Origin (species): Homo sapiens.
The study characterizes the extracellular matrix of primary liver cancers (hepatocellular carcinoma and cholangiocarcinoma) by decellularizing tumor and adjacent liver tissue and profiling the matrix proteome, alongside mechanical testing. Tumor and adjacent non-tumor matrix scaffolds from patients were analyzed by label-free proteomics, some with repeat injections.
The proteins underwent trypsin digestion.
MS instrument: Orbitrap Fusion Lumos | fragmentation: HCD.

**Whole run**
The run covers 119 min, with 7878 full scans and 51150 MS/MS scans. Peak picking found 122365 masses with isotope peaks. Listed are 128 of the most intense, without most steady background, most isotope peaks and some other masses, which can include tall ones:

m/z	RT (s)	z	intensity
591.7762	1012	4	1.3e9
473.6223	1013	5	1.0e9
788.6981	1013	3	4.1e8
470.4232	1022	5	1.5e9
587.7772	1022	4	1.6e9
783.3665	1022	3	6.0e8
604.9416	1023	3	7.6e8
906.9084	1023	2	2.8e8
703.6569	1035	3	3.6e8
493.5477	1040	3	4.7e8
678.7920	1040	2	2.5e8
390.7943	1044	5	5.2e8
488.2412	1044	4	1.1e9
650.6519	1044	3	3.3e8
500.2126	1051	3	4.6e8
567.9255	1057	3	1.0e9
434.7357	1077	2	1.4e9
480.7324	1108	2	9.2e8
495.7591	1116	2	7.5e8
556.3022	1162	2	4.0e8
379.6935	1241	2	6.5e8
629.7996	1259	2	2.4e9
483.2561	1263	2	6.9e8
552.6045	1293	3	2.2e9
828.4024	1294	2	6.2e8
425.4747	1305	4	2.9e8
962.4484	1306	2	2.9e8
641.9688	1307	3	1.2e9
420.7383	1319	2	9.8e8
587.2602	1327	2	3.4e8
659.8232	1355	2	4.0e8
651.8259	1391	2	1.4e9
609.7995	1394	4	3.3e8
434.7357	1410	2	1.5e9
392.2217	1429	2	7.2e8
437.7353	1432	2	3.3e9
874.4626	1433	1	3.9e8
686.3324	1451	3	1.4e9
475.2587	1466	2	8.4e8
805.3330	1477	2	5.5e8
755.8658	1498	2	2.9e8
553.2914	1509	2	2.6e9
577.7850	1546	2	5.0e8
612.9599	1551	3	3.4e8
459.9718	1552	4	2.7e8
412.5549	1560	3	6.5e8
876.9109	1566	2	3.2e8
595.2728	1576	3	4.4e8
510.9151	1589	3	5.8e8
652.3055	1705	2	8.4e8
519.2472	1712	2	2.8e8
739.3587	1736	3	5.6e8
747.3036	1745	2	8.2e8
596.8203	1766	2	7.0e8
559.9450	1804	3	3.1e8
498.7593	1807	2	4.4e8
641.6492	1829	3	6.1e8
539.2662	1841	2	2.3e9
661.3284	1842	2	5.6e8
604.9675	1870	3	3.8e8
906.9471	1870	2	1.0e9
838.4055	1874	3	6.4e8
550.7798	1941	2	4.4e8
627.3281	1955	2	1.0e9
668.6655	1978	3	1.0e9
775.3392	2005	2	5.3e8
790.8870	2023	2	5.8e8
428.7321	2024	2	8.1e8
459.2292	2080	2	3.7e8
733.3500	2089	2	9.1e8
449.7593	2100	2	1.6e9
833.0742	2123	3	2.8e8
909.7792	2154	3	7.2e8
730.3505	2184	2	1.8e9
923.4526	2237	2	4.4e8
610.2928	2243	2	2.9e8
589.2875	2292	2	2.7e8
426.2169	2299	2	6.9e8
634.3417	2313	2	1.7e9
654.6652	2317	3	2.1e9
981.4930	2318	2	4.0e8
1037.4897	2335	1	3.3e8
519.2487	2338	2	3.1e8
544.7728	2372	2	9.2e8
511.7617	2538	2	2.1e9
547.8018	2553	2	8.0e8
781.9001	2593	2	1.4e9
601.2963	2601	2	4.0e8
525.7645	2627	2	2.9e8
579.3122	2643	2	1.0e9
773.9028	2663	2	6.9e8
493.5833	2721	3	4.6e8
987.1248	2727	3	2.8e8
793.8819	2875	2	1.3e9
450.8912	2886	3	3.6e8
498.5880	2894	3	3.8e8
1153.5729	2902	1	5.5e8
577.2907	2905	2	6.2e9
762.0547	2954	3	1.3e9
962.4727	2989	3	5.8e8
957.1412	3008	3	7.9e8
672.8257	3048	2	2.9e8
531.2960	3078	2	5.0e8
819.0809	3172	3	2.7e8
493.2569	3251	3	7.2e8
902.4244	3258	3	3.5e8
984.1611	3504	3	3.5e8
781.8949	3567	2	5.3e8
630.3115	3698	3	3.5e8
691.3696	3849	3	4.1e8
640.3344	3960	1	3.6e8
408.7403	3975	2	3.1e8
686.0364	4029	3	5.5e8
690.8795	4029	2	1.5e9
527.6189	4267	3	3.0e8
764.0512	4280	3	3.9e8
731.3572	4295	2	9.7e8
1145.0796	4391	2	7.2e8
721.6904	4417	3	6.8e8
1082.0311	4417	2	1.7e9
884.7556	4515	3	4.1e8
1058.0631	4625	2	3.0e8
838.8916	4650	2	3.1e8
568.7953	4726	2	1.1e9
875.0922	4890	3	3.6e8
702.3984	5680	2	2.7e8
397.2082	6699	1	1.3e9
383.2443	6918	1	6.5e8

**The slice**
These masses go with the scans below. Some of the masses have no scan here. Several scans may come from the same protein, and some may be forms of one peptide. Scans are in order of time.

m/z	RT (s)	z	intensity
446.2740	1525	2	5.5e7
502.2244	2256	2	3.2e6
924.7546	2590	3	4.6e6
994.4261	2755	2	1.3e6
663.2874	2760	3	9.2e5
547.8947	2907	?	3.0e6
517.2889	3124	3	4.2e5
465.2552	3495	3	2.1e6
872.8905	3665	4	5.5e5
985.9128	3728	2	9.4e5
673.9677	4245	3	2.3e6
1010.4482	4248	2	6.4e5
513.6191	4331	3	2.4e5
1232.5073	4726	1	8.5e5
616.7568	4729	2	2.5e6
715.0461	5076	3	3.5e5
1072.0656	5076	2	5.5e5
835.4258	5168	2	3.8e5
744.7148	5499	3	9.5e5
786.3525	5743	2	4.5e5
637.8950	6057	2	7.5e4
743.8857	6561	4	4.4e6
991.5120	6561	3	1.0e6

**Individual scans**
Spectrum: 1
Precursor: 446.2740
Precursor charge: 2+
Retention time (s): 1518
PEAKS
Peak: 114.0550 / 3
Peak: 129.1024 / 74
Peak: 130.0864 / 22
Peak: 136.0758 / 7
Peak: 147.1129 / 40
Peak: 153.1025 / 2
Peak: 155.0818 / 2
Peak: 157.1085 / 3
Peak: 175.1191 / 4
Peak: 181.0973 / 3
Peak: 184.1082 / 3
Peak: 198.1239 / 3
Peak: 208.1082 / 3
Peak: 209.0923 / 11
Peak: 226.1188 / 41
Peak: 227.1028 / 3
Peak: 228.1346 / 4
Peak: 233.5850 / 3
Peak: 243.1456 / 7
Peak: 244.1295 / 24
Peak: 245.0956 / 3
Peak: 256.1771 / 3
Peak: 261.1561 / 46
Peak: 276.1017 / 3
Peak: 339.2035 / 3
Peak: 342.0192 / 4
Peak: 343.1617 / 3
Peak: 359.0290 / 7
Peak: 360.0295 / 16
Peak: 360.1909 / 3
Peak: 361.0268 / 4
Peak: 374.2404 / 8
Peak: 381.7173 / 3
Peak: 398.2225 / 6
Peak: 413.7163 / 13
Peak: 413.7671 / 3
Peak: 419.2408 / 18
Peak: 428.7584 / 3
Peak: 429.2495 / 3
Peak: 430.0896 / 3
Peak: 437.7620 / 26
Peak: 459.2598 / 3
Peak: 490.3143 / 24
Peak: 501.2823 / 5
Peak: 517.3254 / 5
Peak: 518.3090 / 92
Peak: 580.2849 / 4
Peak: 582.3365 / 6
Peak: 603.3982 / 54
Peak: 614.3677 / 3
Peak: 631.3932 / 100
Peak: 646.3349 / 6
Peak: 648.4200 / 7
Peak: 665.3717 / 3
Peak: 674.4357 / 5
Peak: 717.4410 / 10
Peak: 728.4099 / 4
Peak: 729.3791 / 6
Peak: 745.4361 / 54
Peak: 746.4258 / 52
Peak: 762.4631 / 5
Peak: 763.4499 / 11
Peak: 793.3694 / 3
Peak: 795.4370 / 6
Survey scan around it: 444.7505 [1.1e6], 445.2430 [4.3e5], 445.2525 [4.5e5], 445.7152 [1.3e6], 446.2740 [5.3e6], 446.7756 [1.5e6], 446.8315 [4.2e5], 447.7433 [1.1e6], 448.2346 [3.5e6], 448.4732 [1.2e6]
Annotation: 147.1129 (y1) | 261.1561 (y2) | 374.2404 (y3) | 256.1771 (b2) | 419.2408 (b3) | 518.3090 (b4) | 631.3932 (b5) | 745.4361 (b6) | 129.1024 (y1-H2O) | 130.0864 (y1-NH3) | 243.1456 (y2-H2O) | 244.1295 (y2-NH3) | 501.2823 (b4-NH3) | 614.3677 (b5-NH3) | 728.4099 (b6-NH3) | 490.3143 (a4) | 603.3982 (a5) | 717.4410 (a6) | 437.7620 (precursor-NH3^2) | 228.1346 (internal-IN) | 136.0758 (imm Y)
Likeliest peptide: RVYVINK, 99%
From: Microfibrillar-associated protein 2 (MFAP2, P55001)

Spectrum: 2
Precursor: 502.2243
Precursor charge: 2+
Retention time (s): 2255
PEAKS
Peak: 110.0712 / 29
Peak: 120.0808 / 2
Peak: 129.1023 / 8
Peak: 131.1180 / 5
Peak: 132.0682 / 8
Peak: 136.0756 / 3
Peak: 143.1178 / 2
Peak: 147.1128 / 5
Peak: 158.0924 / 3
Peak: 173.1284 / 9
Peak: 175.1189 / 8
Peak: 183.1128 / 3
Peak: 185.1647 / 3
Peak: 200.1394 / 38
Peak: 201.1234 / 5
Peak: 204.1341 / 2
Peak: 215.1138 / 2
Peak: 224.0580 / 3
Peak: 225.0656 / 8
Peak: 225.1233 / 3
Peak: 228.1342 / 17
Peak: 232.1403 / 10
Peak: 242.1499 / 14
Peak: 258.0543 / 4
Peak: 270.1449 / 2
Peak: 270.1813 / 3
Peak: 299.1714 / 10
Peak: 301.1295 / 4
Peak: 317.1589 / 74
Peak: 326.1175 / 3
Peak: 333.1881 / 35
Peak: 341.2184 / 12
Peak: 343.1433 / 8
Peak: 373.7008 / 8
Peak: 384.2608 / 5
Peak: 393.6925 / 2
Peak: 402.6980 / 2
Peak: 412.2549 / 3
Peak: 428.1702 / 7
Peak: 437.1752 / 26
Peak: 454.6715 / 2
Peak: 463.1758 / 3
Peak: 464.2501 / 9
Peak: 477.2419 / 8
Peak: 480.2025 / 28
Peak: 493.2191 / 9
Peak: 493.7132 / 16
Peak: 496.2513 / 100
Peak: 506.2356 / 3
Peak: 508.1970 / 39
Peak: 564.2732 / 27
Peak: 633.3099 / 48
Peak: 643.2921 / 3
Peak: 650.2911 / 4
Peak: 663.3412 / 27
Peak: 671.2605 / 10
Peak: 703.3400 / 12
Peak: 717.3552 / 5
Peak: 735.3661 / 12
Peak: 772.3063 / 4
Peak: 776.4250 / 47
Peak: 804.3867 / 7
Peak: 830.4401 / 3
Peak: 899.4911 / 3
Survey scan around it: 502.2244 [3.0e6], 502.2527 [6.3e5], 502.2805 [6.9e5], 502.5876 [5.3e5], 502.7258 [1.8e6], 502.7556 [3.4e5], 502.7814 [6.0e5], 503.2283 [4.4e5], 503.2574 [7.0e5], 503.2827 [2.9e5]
Annotation: 175.1189 (y1) | 232.1403 (y2) | 333.1881 (y3) | 496.2513 (y4) | 633.3099 (y5) | 317.1589 (y5^2) | 373.7008 (y6^2) | 258.0543 (b2) | 508.1970 (b4) | 671.2605 (b5) | 772.3063 (b6) | 158.0924 (y1-NH3) | 215.1138 (y2-NH3) | 343.1433 (a3) | 480.2025 (a4) | 493.2191 (precursor-H2O^2) | 493.7132 (precursor-NH3^2) | 301.1295 (internal-HY) | 110.0712 (imm H) | 136.0756 (imm Y)
Likeliest peptide: C[Carbamidomethyl]N[Ammonia-loss]IHYTGR, 90%
From: Lysyl oxidase homolog 1 (LOXL1, Q08397)

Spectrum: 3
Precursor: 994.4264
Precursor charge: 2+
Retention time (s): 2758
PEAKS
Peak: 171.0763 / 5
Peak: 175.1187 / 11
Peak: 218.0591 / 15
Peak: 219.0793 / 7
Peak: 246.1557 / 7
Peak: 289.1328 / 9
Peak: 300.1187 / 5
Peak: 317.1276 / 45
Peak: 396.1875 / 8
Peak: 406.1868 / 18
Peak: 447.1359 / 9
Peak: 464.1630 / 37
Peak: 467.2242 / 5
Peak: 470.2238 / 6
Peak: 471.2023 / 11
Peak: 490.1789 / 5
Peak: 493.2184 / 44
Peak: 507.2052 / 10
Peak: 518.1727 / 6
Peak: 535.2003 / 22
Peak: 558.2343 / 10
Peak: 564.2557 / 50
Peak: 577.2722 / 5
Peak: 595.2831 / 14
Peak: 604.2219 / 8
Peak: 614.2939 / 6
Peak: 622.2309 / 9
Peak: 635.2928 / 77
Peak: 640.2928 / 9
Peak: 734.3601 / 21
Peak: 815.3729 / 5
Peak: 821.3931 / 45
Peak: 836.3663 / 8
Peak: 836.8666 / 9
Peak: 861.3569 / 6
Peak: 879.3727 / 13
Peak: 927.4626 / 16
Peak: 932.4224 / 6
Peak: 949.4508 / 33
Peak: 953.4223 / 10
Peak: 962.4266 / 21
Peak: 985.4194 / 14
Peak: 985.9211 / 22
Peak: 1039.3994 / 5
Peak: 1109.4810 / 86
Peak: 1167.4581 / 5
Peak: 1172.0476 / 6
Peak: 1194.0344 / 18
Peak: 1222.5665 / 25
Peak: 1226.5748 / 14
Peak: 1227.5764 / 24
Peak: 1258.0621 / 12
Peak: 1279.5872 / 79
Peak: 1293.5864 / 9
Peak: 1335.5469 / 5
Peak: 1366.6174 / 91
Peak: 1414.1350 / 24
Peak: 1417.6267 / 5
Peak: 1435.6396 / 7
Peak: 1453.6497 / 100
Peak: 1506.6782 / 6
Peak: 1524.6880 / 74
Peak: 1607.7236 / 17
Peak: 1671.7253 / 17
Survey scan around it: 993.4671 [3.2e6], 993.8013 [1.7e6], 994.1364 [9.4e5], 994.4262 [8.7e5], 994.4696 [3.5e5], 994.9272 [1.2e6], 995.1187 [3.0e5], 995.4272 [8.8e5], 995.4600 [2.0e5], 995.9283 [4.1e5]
Annotation: 175.1187 (y1) | 246.1557 (y2) | 406.1868 (y3) | 493.2184 (y4) | 564.2557 (y5) | 635.2928 (y6) | 734.3601 (y7) | 821.3931 (y8) | 949.4508 (y9) | 1109.4810 (y10) | 1222.5665 (y11) | 1279.5872 (y12) | 640.2928 (y12^2) | 1366.6174 (y13) | 1453.6497 (y14) | 1524.6880 (y15) | 1671.7253 (y16) | 836.3663 (y16^2) | 218.0591 (b2) | 317.1276 (b3) | 464.1630 (b4) | 535.2003 (b5) | 622.2309 (b6) | 879.3727 (b9) | 1039.3994 (b10) | 1167.4581 (b11) | 932.4224 (y9-NH3) | 1435.6396 (y14-H2O) | 1506.6782 (y15-H2O) | 1607.7236 (y16-CH4SO) | 471.2023 (b5-CH4SO) | 558.2343 (b6-CH4SO) | 604.2219 (b6-H2O) | 815.3729 (b9-CH4SO) | 861.3569 (b9-H2O) | 1335.5469 (b13-H2O) | 289.1328 (a3) | 507.2052 (a5) | 962.4266 (precursor-CH4SO^2) | 985.4194 (precursor-H2O^2) | 985.9211 (precursor-NH3^2) | 219.0793 (internal-M[Oxidation]A) | 836.8666 (y16^2 iso1)
Likeliest peptide: C[Carbamidomethyl]GVM[Oxidation]ASSGLC[Carbamidomethyl]QSVAASC[Carbamidomethyl]AR, 99%
From: Microfibrillar-associated protein 2 (MFAP2, P55001)

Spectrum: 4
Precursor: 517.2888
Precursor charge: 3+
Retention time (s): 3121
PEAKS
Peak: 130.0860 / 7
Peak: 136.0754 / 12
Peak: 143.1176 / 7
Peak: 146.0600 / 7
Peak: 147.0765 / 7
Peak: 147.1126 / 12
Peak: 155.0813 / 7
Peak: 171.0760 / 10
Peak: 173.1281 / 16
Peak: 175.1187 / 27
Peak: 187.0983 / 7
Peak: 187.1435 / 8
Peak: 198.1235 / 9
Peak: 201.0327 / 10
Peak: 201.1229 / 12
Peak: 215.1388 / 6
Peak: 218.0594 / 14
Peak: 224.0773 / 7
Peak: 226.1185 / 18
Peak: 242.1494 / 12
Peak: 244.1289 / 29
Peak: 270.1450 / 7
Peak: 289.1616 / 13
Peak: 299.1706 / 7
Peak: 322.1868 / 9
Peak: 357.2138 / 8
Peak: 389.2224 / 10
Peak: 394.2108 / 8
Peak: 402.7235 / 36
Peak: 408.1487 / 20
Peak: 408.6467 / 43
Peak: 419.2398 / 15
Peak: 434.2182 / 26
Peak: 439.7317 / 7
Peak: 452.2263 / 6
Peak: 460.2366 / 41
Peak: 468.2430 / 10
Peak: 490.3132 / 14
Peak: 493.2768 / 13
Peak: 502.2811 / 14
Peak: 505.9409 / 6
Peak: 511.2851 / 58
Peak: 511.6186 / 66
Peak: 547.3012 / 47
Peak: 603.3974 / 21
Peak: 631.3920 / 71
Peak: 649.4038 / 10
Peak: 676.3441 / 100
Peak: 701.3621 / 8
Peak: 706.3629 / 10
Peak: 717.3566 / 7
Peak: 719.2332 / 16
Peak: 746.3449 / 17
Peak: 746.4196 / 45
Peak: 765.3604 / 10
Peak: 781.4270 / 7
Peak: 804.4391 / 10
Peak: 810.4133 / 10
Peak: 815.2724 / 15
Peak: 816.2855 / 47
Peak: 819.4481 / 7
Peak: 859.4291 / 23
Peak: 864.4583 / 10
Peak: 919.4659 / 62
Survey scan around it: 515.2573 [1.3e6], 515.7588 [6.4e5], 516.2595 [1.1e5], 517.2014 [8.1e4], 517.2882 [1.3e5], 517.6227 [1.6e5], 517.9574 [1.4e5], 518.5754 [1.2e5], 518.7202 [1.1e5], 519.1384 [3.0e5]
Against scan 1, this peptide measures about 658.31 Da heavier. The peaks in common include that scan's b3 and b5. Moved by the same mass: scan 1's y2 to 919.4659 (y7 here).
Annotation: 175.1187 (y1) | 434.2182 (y3) | 547.3012 (y4) | 676.3441 (y5) | 804.4391 (y6) | 402.7235 (y6^2) | 919.4659 (y7) | 460.2366 (y7^2) | 419.2398 (b3) | 631.3920 (b5) | 746.4196 (b6) | 502.2811 (b8^2) | 394.2108 (y6-NH3^2) | 493.2768 (b8-H2O^2) | 603.3974 (a5) | 511.2851 (precursor-H2O^3) | 244.1289 (internal-N[Deamidated]K) | 357.2138 (internal-IN[Deamidated]K) | 136.0754 (imm Y) | 511.6186 (precursor-H2O^3 iso1)
Likeliest peptide: RVYVIN[Deamidated]KEIC[Carbamidomethyl]VR, 99%
From: Microfibrillar-associated protein 2 (MFAP2, P55001)

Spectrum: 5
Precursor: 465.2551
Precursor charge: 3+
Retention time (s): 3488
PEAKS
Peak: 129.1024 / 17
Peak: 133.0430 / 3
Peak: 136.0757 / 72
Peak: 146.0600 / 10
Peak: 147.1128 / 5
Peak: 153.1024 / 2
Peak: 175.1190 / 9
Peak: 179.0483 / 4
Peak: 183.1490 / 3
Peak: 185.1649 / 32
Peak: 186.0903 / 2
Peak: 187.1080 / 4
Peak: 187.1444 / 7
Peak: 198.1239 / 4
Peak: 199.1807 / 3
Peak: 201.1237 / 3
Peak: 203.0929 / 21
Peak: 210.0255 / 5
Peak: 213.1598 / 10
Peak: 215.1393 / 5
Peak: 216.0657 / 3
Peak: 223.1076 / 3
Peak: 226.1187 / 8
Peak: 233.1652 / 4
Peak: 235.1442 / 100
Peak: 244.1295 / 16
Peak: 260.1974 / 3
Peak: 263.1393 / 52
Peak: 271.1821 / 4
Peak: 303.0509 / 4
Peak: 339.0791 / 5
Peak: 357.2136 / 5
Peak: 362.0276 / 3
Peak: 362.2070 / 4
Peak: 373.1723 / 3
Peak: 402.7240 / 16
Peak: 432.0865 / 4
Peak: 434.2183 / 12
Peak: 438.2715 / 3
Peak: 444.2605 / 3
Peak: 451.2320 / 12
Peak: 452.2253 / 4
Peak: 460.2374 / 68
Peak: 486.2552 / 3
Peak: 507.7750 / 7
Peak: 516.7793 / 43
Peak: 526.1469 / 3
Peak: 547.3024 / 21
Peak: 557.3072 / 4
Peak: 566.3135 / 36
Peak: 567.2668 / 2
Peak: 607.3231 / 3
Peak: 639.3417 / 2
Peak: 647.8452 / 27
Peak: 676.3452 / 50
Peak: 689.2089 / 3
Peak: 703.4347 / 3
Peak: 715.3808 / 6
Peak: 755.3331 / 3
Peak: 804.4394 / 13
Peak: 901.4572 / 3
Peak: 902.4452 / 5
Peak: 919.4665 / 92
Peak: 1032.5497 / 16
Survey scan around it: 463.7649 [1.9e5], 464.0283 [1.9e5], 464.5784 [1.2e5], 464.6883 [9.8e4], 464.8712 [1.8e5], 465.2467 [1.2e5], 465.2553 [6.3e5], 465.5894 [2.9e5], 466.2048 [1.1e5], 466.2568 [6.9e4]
Compared with scan 4, this peptide measures about 156.10 Da lighter. Shared peaks include scan 4's y1, y3, y4, y5, y6, y6^2, y7 and y7^2. Moved by the same mass: that scan's b3 to 263.1393 (b2 here).
Annotation: 175.1190 (y1) | 434.2183 (y3) | 547.3024 (y4) | 676.3452 (y5) | 804.4394 (y6) | 402.7240 (y6^2) | 919.4665 (y7) | 460.2374 (y7^2) | 1032.5497 (y8) | 516.7793 (y8^2) | 566.3135 (y9^2) | 647.8452 (y10^2) | 263.1393 (b2) | 362.2070 (b3) | 901.4572 (y7-H2O) | 902.4452 (y7-NH3) | 451.2320 (y7-H2O^2) | 507.7750 (y8-H2O^2) | 557.3072 (y9-H2O^2) | 235.1442 (a2) | 185.1649 (internal-VI-CO) | 213.1598 (internal-VI) | 244.1295 (internal-N[Deamidated]K) | 357.2136 (internal-IN[Deamidated]K) | 373.1723 (internal-N[Deamidated]KE) | 486.2552 (internal-IN[Deamidated]KE) | 133.0430 (imm C(cam)) | 136.0757 (imm Y)
Likeliest peptide: VYVIN[Deamidated]KEIC[Carbamidomethyl]VR, 99%
From: Microfibrillar-associated protein 2 (MFAP2, P55001)

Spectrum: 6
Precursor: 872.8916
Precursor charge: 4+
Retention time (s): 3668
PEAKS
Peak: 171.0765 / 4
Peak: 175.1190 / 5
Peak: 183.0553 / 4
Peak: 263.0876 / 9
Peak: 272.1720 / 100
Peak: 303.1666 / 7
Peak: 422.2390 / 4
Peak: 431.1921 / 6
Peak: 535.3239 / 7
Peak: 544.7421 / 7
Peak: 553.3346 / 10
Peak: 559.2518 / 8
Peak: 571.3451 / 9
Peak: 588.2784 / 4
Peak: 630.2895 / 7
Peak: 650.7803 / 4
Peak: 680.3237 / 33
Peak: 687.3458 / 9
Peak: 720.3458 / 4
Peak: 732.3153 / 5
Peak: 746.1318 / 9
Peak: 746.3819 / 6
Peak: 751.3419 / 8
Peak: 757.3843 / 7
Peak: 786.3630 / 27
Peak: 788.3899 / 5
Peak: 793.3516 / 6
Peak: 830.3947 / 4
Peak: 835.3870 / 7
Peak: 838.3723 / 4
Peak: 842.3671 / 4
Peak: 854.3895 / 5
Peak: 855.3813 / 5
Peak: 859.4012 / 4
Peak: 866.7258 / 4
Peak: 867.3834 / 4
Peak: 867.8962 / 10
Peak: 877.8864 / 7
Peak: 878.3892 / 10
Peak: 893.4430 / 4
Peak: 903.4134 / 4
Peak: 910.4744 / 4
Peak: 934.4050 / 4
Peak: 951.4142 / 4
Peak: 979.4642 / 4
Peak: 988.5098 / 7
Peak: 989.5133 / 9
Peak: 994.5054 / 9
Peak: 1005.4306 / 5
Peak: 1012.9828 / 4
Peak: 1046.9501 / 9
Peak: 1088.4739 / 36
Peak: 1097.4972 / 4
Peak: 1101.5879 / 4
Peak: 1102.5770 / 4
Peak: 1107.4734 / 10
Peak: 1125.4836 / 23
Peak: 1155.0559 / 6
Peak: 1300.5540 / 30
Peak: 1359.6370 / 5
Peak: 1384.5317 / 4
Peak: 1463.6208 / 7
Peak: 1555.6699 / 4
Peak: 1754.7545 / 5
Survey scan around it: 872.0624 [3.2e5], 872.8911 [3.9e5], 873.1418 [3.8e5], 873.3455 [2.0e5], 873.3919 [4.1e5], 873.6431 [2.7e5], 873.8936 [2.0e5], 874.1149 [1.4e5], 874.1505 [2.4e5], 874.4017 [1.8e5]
Annotation: 175.1190 (y1) | 272.1720 (y2) | 979.4642 (y10) | 1359.6370 (y14) | 680.3237 (y14^2) | 786.3630 (y16^2) | 867.8962 (y17^2) | 903.4134 (y18^2) | 588.2784 (b5) | 751.3419 (b6) | 838.3723 (b7) | 1125.4836 (b10) | 1555.6699 (b14) | 842.3671 (b15^2) | 1754.7545 (b16) | 877.8864 (b16^2) | 1107.4734 (b10-H2O) | 431.1921 (internal-PGFE) | 559.2518 (internal-PGFEQ) | 630.2895 (internal-PGFEQA) | 878.3892 (b16^2 iso1)
Likeliest peptide: YSHSLYSEGTPGFEQAYPDPGPEAAQAHGGDPR, 90%
From: Lysyl oxidase homolog 1 (LOXL1, Q08397)

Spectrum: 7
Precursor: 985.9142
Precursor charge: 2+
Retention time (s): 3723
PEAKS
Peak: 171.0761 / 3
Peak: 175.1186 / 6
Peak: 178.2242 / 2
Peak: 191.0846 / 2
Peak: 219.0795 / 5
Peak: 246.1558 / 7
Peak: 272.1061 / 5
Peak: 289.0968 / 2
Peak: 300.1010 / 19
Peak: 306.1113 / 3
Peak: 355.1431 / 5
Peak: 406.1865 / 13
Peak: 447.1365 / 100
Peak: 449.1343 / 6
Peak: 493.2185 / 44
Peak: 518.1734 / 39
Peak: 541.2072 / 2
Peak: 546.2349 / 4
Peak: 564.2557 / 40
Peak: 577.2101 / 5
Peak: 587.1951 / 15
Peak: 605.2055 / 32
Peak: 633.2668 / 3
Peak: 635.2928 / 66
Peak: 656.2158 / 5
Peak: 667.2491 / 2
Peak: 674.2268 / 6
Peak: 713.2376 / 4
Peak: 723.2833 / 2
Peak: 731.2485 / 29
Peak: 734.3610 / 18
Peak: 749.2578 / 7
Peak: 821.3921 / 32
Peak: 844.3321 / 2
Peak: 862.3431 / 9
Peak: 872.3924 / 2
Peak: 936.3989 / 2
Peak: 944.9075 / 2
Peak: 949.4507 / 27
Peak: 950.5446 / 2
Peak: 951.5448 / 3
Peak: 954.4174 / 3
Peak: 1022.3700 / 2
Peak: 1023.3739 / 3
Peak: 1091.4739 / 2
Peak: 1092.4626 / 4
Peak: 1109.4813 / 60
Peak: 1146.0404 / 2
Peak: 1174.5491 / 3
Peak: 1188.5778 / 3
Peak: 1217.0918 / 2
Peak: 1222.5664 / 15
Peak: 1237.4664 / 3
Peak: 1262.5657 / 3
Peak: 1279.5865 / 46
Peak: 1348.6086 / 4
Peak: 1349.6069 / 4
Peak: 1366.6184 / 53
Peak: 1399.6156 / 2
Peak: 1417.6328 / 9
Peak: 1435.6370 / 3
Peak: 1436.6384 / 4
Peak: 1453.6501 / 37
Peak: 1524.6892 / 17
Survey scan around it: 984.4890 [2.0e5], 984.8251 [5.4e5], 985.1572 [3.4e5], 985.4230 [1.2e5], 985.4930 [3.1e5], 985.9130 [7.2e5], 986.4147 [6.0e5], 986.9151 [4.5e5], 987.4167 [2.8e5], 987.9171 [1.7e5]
Relative to scan 3, the neutral mass is about 17.02 Da lighter. Shared peaks include that scan's y8, y9, y10, y11, y12, y13, y14 and y15. Moved by the same mass: that scan's b3 to 300.1010, b4 to 447.1365, b5 to 518.1734, b6 to 605.2055, b9 to 862.3431.
Annotation: 175.1186 (y1) | 246.1558 (y2) | 406.1865 (y3) | 493.2185 (y4) | 564.2557 (y5) | 635.2928 (y6) | 734.3610 (y7) | 821.3921 (y8) | 949.4507 (y9) | 1109.4813 (y10) | 1222.5664 (y11) | 1279.5865 (y12) | 1366.6184 (y13) | 1453.6501 (y14) | 1524.6892 (y15) | 300.1010 (b3) | 447.1365 (b4) | 518.1734 (b5) | 605.2055 (b6) | 749.2578 (b8) | 862.3431 (b9) | 1022.3700 (b10) | 1237.4664 (b12) | 1091.4739 (y10-H2O) | 1092.4626 (y10-NH3) | 1262.5657 (y12-NH3) | 1348.6086 (y13-H2O) | 1435.6370 (y14-H2O) | 541.2072 (b6-CH4SO) | 587.1951 (b6-H2O) | 674.2268 (b7-H2O) | 731.2485 (b8-H2O) | 844.3321 (b9-H2O) | 272.1061 (a3) | 577.2101 (a6) | 191.0846 (internal-M[Oxidation]A-CO) | 219.0795 (internal-M[Oxidation]A) | 289.0968 (internal-C[Carbamidomethyl]Q) | 306.1113 (internal-M[Oxidation]AS) | 1349.6069 (y13-H2O iso1) | 1436.6384 (y14-H2O iso1)
Likeliest peptide: C[Pyro-carbamidomethyl]GVM[Oxidation]ASSGLC[Carbamidomethyl]QSVAASC[Carbamidomethyl]AR, 70%
From: Microfibrillar-associated protein 2 (MFAP2, P55001), if the peptide is right

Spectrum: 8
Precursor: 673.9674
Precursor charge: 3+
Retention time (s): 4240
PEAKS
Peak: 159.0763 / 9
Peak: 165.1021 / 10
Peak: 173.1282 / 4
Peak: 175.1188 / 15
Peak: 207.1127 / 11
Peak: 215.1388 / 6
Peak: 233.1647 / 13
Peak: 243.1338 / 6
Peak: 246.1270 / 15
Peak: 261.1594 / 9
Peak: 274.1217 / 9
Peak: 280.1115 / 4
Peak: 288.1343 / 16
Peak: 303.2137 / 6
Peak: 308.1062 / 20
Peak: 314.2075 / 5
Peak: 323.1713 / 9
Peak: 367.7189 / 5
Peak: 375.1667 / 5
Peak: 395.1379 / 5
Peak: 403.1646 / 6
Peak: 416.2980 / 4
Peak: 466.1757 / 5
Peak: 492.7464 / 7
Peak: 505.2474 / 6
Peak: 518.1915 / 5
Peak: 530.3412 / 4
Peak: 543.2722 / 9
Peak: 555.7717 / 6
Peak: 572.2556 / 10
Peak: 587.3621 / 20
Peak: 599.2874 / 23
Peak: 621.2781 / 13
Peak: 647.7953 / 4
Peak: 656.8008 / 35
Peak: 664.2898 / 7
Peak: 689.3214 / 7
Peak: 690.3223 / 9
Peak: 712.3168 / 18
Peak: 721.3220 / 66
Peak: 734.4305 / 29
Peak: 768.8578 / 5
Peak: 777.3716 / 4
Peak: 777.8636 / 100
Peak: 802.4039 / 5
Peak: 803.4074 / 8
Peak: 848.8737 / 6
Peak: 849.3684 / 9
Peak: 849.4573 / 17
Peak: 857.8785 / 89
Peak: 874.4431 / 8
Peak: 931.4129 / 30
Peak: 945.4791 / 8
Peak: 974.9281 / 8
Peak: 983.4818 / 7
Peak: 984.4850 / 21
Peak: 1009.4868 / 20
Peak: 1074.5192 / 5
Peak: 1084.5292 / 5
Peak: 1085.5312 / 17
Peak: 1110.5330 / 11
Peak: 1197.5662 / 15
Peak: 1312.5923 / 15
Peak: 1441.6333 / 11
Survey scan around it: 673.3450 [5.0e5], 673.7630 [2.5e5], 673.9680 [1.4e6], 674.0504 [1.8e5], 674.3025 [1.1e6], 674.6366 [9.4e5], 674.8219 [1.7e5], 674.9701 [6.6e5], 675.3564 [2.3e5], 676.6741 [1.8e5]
Annotation: 175.1188 (y1) | 303.2137 (y2) | 416.2980 (y3) | 530.3412 (y4) | 587.3621 (y5) | 734.4305 (y6) | 367.7189 (y6^2) | 849.4573 (y7) | 1009.4868 (y8) | 505.2474 (y8^2) | 1110.5330 (y9) | 555.7717 (y9^2) | 1197.5662 (y10) | 599.2874 (y10^2) | 1312.5923 (y11) | 656.8008 (y11^2) | 1441.6333 (y12) | 721.3220 (y12^2) | 777.8636 (y13^2) | 857.8785 (y14^2) | 572.2556 (y14^3) | 931.4129 (y15^2) | 621.2781 (y15^3) | 974.9281 (y16^2) | 159.0763 (b2) | 466.1757 (b4) | 647.7953 (y11-H2O^2) | 712.3168 (y12-H2O^2) | 768.8578 (y13-H2O^2) | 848.8737 (y14-H2O^2) | 849.3684 (y14-NH3^2) | 288.1343 (b3-H2O) | 215.1388 (internal-LE-CO) | 243.1338 (internal-LE) | 246.1270 (internal-C[Carbamidomethyl]L-CO) | 274.1217 (internal-C[Carbamidomethyl]L) | 280.1115 (internal-FC[Carbamidomethyl]-CO) | 308.1062 (internal-FC[Carbamidomethyl]) | 395.1379 (internal-SFC[Carbamidomethyl]) | 403.1646 (internal-C[Carbamidomethyl]LE) | 518.1915 (internal-C[Carbamidomethyl]LED)
Likeliest peptide: ASFC[Carbamidomethyl]LEDSTC[Carbamidomethyl]DFGNLKR, 99%
From: Lysyl oxidase homolog 1 (LOXL1, Q08397)

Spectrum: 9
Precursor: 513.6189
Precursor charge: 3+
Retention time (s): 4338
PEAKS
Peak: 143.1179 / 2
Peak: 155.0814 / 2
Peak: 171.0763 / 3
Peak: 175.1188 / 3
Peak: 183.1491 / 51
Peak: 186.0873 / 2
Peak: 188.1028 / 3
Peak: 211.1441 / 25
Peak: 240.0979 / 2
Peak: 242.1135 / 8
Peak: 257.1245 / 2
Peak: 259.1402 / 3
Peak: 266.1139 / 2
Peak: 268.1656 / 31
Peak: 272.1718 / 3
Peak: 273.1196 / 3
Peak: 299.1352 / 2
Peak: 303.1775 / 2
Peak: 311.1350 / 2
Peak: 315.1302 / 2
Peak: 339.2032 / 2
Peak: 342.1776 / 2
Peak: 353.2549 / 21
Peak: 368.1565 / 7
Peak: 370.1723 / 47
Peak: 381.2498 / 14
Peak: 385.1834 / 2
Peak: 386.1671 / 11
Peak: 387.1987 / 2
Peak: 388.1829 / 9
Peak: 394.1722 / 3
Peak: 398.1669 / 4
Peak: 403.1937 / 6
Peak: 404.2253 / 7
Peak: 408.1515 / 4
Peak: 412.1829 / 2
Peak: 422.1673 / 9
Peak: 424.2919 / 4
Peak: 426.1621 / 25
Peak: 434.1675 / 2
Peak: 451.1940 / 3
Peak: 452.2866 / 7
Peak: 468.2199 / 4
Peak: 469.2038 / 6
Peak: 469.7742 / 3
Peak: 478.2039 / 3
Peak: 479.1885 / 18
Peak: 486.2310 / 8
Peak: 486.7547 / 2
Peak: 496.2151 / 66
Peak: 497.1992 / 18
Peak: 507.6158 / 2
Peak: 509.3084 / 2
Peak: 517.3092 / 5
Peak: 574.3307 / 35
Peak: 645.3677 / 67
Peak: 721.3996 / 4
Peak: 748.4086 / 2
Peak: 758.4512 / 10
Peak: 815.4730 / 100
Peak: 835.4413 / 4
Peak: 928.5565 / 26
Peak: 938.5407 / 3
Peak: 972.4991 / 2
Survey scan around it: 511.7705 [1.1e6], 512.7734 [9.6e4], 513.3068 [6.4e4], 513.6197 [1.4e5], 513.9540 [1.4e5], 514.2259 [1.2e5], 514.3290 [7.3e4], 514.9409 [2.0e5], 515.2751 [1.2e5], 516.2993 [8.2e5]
Annotation: 175.1188 (y1) | 748.4086 (y6) | 835.4413 (y7) | 972.4991 (y8) | 486.7547 (y8^2) | 721.3996 (y13^2) | 155.0814 (b2) | 242.1135 (b3) | 507.6158 (precursor-H2O^3)
Likeliest peptide: PGSLLVHSFQQLGR, 50%
From: Epidermal growth factor-like protein 7 (EGFL7, Q9UHF1), if the peptide is right

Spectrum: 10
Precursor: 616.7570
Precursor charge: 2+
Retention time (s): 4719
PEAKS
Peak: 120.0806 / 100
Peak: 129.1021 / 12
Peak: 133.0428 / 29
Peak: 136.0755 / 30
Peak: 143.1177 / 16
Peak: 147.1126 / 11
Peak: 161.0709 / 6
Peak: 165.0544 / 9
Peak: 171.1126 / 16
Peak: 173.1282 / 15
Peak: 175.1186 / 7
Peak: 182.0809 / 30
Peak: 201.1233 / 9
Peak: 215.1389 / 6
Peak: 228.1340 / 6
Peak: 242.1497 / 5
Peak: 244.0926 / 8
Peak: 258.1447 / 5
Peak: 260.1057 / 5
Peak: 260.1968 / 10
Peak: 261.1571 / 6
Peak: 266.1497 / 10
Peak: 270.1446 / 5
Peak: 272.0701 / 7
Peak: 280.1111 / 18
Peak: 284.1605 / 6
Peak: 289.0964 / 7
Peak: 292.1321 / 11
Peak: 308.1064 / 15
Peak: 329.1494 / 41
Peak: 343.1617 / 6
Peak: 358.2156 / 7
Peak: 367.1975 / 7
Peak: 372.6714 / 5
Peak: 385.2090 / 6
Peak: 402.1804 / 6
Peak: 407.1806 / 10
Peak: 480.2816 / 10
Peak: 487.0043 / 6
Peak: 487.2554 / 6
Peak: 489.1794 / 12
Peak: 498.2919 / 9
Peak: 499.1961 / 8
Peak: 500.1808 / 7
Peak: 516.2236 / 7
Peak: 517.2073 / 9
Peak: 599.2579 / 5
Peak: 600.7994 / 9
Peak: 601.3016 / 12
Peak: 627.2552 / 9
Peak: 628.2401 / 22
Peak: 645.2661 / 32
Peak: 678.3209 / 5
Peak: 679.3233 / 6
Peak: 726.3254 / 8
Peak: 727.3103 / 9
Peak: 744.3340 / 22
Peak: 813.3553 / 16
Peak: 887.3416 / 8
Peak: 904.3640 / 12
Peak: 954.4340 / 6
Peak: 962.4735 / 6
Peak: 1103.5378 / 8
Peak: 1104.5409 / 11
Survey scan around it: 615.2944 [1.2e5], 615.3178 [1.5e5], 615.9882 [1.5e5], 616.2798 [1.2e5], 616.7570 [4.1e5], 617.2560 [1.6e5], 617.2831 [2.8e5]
Annotation: 182.0809 (y1) | 329.1494 (y2) | 489.1794 (y3) | 289.0964 (b2) | 402.1804 (b3) | 516.2236 (b4) | 645.2661 (b5) | 744.3340 (b6) | 904.3640 (b7) | 272.0701 (b2-NH3) | 499.1961 (b4-NH3) | 627.2552 (b5-H2O) | 628.2401 (b5-NH3) | 726.3254 (b6-H2O) | 727.3103 (b6-NH3) | 887.3416 (b7-NH3) | 228.1340 (internal-LN) | 244.0926 (internal-NE) | 260.1057 (internal-VC[Carbamidomethyl]) | 280.1111 (internal-C[Carbamidomethyl]F-CO) | 308.1064 (internal-C[Carbamidomethyl]F) | 343.1617 (internal-NEV) | 517.2073 (internal-C[Carbamidomethyl]LNE) | 120.0806 (imm F) | 133.0428 (imm C(cam)) | 136.0755 (imm Y)
Likeliest peptide: QC[Carbamidomethyl]LNEVC[Carbamidomethyl]FY, 99%
From: Microfibrillar-associated protein 2 (MFAP2, P55001)

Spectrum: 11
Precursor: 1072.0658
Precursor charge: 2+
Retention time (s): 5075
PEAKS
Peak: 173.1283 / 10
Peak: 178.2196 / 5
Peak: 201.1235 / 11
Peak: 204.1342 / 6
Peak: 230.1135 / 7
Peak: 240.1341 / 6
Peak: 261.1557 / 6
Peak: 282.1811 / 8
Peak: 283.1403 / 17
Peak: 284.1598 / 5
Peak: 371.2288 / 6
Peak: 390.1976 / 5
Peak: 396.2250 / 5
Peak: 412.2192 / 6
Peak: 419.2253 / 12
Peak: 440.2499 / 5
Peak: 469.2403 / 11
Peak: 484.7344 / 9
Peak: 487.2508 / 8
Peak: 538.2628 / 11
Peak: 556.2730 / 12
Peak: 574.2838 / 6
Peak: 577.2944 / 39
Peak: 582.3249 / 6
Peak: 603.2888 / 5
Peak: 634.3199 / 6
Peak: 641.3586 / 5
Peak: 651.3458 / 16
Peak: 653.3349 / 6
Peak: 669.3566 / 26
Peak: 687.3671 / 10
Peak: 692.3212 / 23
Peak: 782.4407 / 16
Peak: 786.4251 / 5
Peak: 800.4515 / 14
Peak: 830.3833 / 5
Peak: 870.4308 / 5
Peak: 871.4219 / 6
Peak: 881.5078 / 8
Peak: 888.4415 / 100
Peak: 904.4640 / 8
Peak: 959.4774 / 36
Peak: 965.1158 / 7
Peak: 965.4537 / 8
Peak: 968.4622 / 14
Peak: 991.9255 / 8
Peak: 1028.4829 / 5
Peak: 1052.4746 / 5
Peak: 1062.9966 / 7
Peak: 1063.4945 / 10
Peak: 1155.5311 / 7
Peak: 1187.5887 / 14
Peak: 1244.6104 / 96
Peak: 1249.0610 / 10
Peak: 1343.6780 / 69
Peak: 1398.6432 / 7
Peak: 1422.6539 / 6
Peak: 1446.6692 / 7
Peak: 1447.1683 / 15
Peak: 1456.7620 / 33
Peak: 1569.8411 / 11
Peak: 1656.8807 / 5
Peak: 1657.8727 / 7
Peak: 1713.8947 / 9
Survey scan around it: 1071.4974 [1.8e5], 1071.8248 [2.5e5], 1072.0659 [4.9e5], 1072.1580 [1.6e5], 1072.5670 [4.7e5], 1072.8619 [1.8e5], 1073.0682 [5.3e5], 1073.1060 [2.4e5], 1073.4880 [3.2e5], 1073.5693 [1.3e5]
Annotation: 204.1342 (y2) | 419.2253 (y4) | 577.2944 (y6) | 692.3212 (y7) | 888.4415 (y9) | 959.4774 (y10) | 1187.5887 (y12) | 1244.6104 (y13) | 1343.6780 (y14) | 1456.7620 (y15) | 1569.8411 (y16) | 1656.8807 (y17) | 1713.8947 (y18) | 201.1235 (b2) | 487.2508 (b5) | 574.2838 (b6) | 687.3671 (b7) | 800.4515 (b8) | 870.4308 (y9-H2O) | 871.4219 (y9-NH3) | 284.1598 (b3-H2O) | 412.2192 (b4-H2O) | 469.2403 (b5-H2O) | 556.2730 (b6-H2O) | 669.3566 (b7-H2O) | 782.4407 (b8-H2O) | 881.5078 (b9-H2O) | 173.1283 (a2) | 230.1135 (internal-TQ) | 282.1811 (internal-LAP) | 371.2288 (internal-GSLI) | 1657.8727 (y17 iso1)
Likeliest peptide: SLTQGSLIVGDLAPVN[Deamidated]GTSQGK, 99%
From: Basement membrane-specific heparan sulfate proteoglycan core protein (HSPG2, P98160)

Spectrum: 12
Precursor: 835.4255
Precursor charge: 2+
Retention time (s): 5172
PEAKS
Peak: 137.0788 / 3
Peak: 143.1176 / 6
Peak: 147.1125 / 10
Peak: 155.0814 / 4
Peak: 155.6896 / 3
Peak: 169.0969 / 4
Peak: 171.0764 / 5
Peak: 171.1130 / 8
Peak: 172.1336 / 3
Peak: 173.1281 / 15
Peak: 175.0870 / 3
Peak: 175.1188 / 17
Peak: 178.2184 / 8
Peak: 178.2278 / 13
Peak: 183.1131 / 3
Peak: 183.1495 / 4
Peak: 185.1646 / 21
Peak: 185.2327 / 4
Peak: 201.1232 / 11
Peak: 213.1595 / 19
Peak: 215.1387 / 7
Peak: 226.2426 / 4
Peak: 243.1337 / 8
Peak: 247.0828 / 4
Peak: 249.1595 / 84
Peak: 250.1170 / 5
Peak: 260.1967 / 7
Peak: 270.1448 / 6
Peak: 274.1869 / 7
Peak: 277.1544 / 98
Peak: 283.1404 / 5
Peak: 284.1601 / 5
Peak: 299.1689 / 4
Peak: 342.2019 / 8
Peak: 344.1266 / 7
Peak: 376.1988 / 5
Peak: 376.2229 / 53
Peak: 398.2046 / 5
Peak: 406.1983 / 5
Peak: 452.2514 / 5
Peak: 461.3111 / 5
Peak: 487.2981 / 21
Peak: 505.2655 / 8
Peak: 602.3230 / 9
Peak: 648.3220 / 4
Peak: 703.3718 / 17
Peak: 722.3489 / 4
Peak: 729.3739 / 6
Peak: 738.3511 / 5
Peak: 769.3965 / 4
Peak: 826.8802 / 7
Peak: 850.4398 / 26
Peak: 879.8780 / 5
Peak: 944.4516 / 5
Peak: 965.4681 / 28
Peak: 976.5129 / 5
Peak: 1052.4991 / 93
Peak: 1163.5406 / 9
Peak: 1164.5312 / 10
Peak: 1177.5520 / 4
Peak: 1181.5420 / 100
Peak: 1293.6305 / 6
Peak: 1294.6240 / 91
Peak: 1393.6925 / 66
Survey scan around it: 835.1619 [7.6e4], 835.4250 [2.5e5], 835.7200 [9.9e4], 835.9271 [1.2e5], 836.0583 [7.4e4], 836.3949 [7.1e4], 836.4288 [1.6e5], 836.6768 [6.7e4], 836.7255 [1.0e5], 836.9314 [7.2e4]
Annotation: 175.1188 (y1) | 274.1869 (y2) | 487.2981 (y4) | 602.3230 (y5) | 703.3718 (y6) | 850.4398 (y7) | 965.4681 (y8) | 1052.4991 (y9) | 1181.5420 (y10) | 1294.6240 (y11) | 1393.6925 (y12) | 277.1544 (b2) | 376.2229 (b3) | 1163.5406 (y10-H2O) | 249.1595 (a2) | 185.1646 (internal-IV-CO) | 213.1595 (internal-IV) | 215.1387 (internal-LE-CO) | 243.1337 (internal-LE) | 342.2019 (internal-VLE)
Likeliest peptide: YIVLESDFTN[Deamidated]NVVR, 98%
From: Lysyl oxidase homolog 1 (LOXL1, Q08397)

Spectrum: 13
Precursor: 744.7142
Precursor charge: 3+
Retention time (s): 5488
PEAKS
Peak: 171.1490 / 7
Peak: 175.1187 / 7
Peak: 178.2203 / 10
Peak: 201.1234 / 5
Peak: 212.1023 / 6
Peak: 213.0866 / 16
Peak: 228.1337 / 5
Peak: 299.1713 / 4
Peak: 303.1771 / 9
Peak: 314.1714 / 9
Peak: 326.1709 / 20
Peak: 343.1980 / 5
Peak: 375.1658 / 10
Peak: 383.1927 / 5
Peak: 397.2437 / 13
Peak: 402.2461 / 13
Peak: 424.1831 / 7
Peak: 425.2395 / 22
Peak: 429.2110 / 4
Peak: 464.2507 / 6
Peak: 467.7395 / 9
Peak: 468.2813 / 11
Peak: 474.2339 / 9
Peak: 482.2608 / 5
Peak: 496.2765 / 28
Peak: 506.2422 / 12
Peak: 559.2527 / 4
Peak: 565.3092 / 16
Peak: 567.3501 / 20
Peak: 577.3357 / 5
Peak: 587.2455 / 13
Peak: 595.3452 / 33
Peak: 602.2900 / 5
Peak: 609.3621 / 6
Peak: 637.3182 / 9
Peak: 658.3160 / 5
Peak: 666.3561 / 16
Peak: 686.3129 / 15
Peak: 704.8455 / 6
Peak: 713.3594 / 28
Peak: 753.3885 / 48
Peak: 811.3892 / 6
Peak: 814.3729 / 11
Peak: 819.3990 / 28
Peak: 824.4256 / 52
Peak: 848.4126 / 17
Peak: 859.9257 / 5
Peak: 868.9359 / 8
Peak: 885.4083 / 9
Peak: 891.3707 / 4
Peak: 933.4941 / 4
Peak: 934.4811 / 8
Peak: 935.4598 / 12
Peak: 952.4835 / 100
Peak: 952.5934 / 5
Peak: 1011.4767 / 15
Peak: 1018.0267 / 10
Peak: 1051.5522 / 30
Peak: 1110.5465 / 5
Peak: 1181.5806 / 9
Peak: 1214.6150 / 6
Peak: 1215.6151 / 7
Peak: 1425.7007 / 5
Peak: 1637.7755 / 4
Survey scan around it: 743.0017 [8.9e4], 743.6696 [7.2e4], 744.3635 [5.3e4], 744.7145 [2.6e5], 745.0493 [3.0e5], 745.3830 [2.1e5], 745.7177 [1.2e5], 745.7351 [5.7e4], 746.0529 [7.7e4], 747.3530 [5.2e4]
Annotation: 175.1187 (y1) | 303.1771 (y2) | 402.2461 (y3) | 565.3092 (y4) | 666.3561 (y5) | 753.3885 (y6) | 824.4256 (y7) | 952.4835 (y8) | 1051.5522 (y9) | 1214.6150 (y10) | 1425.7007 (y12) | 713.3594 (y12^2) | 819.3990 (y14^2) | 868.9359 (y15^2) | 383.1927 (b4) | 496.2765 (b5) | 595.3452 (b6) | 1181.5806 (b11) | 934.4811 (y8-H2O) | 935.4598 (y8-NH3) | 467.7395 (y8-H2O^2) | 704.8455 (y12-NH3^2) | 859.9257 (y15-H2O^2) | 577.3357 (b6-H2O) | 468.2813 (a5) | 567.3501 (a6) | 212.1023 (internal-PN) | 213.0866 (internal-PD) | 228.1337 (internal-VQ) | 299.1713 (internal-VQA) | 326.1709 (internal-LPD) | 375.1658 (internal-PNY) | 424.1831 (internal-PDPN) | 425.2395 (internal-PDLV) | 474.2339 (internal-PNYV) | 587.2455 (internal-PDPNY) | 602.2900 (internal-PNYVQ) | 637.3182 (internal-PDLVPD) | 686.3129 (internal-PDPNYV) | 1215.6151 (y10 iso1)
Likeliest peptide: GLPDLVPDPNYVQASTYVQR, 99%
From: Lysyl oxidase homolog 1 (LOXL1, Q08397)

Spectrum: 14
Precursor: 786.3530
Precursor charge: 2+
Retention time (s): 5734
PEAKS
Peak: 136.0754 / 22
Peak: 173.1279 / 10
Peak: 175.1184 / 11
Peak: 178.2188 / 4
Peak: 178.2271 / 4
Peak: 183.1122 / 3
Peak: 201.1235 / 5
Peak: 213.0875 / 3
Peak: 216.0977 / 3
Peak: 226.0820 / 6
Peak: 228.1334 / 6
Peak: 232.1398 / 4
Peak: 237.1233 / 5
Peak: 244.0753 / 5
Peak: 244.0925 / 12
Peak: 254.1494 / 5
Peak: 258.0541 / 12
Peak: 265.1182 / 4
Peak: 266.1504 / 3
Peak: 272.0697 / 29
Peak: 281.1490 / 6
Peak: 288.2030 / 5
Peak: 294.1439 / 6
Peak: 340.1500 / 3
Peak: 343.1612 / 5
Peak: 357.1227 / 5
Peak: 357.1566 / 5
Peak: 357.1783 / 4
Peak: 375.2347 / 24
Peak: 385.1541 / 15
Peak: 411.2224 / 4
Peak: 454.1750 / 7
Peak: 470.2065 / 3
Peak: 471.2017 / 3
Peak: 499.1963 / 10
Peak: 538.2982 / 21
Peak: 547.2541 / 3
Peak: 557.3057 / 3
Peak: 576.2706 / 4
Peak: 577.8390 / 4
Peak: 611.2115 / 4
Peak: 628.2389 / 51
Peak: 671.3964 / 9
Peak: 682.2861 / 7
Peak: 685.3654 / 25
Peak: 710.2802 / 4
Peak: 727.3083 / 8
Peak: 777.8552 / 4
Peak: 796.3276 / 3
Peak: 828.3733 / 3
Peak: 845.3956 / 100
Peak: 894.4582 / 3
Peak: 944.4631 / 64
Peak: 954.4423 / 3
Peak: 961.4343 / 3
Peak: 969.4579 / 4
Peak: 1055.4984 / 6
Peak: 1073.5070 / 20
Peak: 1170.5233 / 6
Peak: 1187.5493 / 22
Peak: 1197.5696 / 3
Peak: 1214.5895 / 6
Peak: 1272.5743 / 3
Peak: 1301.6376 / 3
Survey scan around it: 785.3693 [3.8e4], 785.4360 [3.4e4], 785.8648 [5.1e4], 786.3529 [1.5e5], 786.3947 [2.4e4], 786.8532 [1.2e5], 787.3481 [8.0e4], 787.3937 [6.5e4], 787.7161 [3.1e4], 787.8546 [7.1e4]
Annotation: 175.1184 (y1) | 288.2030 (y2) | 375.2347 (y3) | 538.2982 (y4) | 685.3654 (y5) | 845.3956 (y6) | 944.4631 (y7) | 1073.5070 (y8) | 1187.5493 (y9) | 272.0697 (b2) | 385.1541 (b3) | 499.1963 (b4) | 628.2389 (b5) | 727.3083 (b6) | 828.3733 (y6-NH3) | 1055.4984 (y8-H2O) | 1170.5233 (y9-NH3) | 611.2115 (b5-NH3) | 710.2802 (b6-NH3) | 244.0753 (a2) | 357.1566 (a3) | 471.2017 (a4) | 173.1279 (internal-SL-CO) | 183.1122 (internal-SL-H2O) | 201.1235 (internal-SL) | 216.0977 (internal-NE-CO) | 226.0820 (internal-NE-H2O) | 228.1334 (internal-LN) | 244.0925 (internal-NE) | 343.1612 (internal-NEV) | 357.1783 (internal-LNE) | 136.0754 (imm Y)
Likeliest peptide: [Gln->pyro-Glu]-QC[Carbamidomethyl]LNEVC[Carbamidomethyl]FYSLR, 99%
From: Microfibrillar-associated protein 2 (MFAP2, P55001)

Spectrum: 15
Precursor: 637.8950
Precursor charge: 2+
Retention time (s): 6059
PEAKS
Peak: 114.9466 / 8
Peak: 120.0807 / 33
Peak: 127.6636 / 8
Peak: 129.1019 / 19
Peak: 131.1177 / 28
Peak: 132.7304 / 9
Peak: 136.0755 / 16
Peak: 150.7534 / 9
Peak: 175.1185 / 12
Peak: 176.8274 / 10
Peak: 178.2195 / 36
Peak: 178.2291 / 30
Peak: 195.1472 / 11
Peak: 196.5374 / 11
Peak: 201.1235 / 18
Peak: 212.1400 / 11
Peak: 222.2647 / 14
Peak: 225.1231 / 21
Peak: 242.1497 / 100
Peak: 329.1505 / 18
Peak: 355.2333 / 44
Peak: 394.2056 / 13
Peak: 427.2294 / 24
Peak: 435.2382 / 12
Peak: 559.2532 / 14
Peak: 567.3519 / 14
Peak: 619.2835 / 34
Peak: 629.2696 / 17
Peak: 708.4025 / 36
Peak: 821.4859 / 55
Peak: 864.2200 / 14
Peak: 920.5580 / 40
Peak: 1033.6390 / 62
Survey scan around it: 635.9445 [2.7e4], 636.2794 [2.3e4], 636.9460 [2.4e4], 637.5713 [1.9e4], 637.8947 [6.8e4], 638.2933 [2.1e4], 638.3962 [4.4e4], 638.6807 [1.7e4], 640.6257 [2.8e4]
Annotation: 427.2294 (y4) | 708.4025 (y7) | 821.4859 (y8) | 920.5580 (y9) | 1033.6390 (y10) | 242.1497 (b2) | 355.2333 (b3) | 225.1231 (b2-NH3) | 201.1235 (internal-SL)
Likeliest peptide: LQLVLAPLHSLA, 90%
From: Epidermal growth factor-like protein 7 (EGFL7, Q9UHF1)

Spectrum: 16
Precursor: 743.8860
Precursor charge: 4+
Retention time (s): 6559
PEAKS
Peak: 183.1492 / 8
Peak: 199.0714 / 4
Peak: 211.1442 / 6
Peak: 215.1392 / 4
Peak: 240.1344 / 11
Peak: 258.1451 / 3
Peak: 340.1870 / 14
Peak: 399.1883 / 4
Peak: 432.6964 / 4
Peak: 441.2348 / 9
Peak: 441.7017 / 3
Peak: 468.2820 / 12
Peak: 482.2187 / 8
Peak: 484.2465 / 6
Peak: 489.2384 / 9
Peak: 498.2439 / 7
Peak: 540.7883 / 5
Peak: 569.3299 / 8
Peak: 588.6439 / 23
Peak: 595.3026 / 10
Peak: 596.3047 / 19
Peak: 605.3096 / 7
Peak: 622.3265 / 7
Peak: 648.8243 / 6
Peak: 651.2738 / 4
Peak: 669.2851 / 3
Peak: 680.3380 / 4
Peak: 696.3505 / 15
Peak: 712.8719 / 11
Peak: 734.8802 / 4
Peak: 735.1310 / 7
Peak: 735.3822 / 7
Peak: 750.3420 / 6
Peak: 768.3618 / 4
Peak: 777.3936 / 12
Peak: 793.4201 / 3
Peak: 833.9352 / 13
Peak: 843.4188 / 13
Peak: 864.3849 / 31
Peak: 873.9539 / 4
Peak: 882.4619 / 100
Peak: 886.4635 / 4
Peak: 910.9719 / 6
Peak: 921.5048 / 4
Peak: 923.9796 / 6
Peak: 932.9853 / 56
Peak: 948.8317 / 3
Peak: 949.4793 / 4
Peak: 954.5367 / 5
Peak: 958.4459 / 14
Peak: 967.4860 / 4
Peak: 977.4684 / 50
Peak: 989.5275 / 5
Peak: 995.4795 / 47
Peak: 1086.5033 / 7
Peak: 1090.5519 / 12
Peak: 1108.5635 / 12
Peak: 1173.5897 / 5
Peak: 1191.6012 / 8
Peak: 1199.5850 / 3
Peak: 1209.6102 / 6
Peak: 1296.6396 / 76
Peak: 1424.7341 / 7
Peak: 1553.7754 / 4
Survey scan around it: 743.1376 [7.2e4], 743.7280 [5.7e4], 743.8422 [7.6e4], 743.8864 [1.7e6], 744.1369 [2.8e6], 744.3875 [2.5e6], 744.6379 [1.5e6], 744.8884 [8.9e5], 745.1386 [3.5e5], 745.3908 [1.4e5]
Annotation: 482.2187 (y3) | 595.3026 (y4) | 696.3505 (y5) | 843.4188 (y6) | 958.4459 (y7) | 1086.5033 (y8) | 1199.5850 (y9) | 1296.6396 (y10) | 648.8243 (y10^2) | 1424.7341 (y11) | 712.8719 (y11^2) | 1553.7754 (y12) | 777.3936 (y12^2) | 833.9352 (y13^2) | 882.4619 (y14^2) | 588.6439 (y14^3) | 932.9853 (y15^2) | 622.3265 (y15^3) | 989.5275 (y16^2) | 886.4635 (y22^3) | 669.2851 (b6) | 441.7017 (b8^2) | 995.4795 (b9) | 498.2439 (b9^2) | 1108.5635 (b10) | 1209.6102 (b11) | 605.3096 (b11^2) | 793.4201 (b21^3) | 873.9539 (y14-NH3^2) | 923.9796 (y15-H2O^2) | 199.0714 (b2-H2O) | 399.1883 (b4-H2O) | 651.2738 (b6-H2O) | 750.3420 (b7-H2O) | 864.3849 (b8-H2O) | 432.6964 (b8-H2O^2) | 977.4684 (b9-H2O) | 489.2384 (b9-H2O^2) | 1090.5519 (b10-H2O) | 1191.6012 (b11-H2O) | 596.3047 (b11-H2O^2) | 967.4860 (a9) | 183.1492 (internal-PL-CO) | 211.1442 (internal-PL) | 215.1392 (internal-IT) | 240.1344 (internal-EK-H2O) | 258.1451 (internal-EK) | 340.1870 (internal-PLE) | 441.2348 (internal-TPLE) | 468.2820 (internal-PLEK)
Likeliest peptide: ESVTDHVNLITPLEKPLQN[Deamidated]FTLC[Carbamidomethyl]FR, 98%
From: Serum amyloid P-component (APCS, P02743)

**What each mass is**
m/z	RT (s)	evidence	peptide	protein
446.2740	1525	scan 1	RVYVINK	MFAP2
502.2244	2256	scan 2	C[Carbamidomethyl]N[Ammonia-loss]IHYTGR	LOXL1
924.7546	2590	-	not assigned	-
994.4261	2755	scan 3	C[Carbamidomethyl]GVM[Oxidation]ASSGLC[Carbamidomethyl]QSVAASC[Carbamidomethyl]AR	MFAP2
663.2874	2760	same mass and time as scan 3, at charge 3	C[Carbamidomethyl]GVM[Oxidation]ASSGLC[Carbamidomethyl]QSVAASC[Carbamidomethyl]AR	MFAP2
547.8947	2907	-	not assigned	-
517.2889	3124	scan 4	RVYVIN[Deamidated]KEIC[Carbamidomethyl]VR	MFAP2
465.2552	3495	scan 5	VYVIN[Deamidated]KEIC[Carbamidomethyl]VR	MFAP2
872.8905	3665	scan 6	YSHSLYSEGTPGFEQAYPDPGPEAAQAHGGDPR	LOXL1
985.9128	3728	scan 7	C[Pyro-carbamidomethyl]GVM[Oxidation]ASSGLC[Carbamidomethyl]QSVAASC[Carbamidomethyl]AR (uncertain)	MFAP2, if the peptide is right
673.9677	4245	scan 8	ASFC[Carbamidomethyl]LEDSTC[Carbamidomethyl]DFGNLKR	LOXL1
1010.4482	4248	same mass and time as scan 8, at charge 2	ASFC[Carbamidomethyl]LEDSTC[Carbamidomethyl]DFGNLKR	LOXL1
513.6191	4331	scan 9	PGSLLVHSFQQLGR (uncertain)	EGFL7, if the peptide is right
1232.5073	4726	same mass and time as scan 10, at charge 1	QC[Carbamidomethyl]LNEVC[Carbamidomethyl]FY	MFAP2
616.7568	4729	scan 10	QC[Carbamidomethyl]LNEVC[Carbamidomethyl]FY	MFAP2
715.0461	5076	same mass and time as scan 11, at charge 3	SLTQGSLIVGDLAPVN[Deamidated]GTSQGK	HSPG2
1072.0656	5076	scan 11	SLTQGSLIVGDLAPVN[Deamidated]GTSQGK	HSPG2
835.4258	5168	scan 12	YIVLESDFTN[Deamidated]NVVR	LOXL1
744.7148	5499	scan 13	GLPDLVPDPNYVQASTYVQR	LOXL1
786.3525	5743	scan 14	[Gln->pyro-Glu]-QC[Carbamidomethyl]LNEVC[Carbamidomethyl]FYSLR	MFAP2
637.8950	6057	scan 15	LQLVLAPLHSLA	EGFL7
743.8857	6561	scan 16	ESVTDHVNLITPLEKPLQN[Deamidated]FTLC[Carbamidomethyl]FR	APCS
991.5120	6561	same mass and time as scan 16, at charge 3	ESVTDHVNLITPLEKPLQN[Deamidated]FTLC[Carbamidomethyl]FR	APCS

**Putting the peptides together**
- Scans 1, 3, 4, 5, 10 and 14: 6 peptides of Microfibrillar-associated protein 2 (MFAP2, P55001). These scans cover residues 116-139 and 160-178 of its 183 residues. Scan 7 may belong here too.
- Scans 2, 6, 8, 12 and 13: 5 peptides of Lysyl oxidase homolog 1 (LOXL1, Q08397). These scans cover residues 274-306, 368-387, 478-494 and 541-562 of its 574 residues.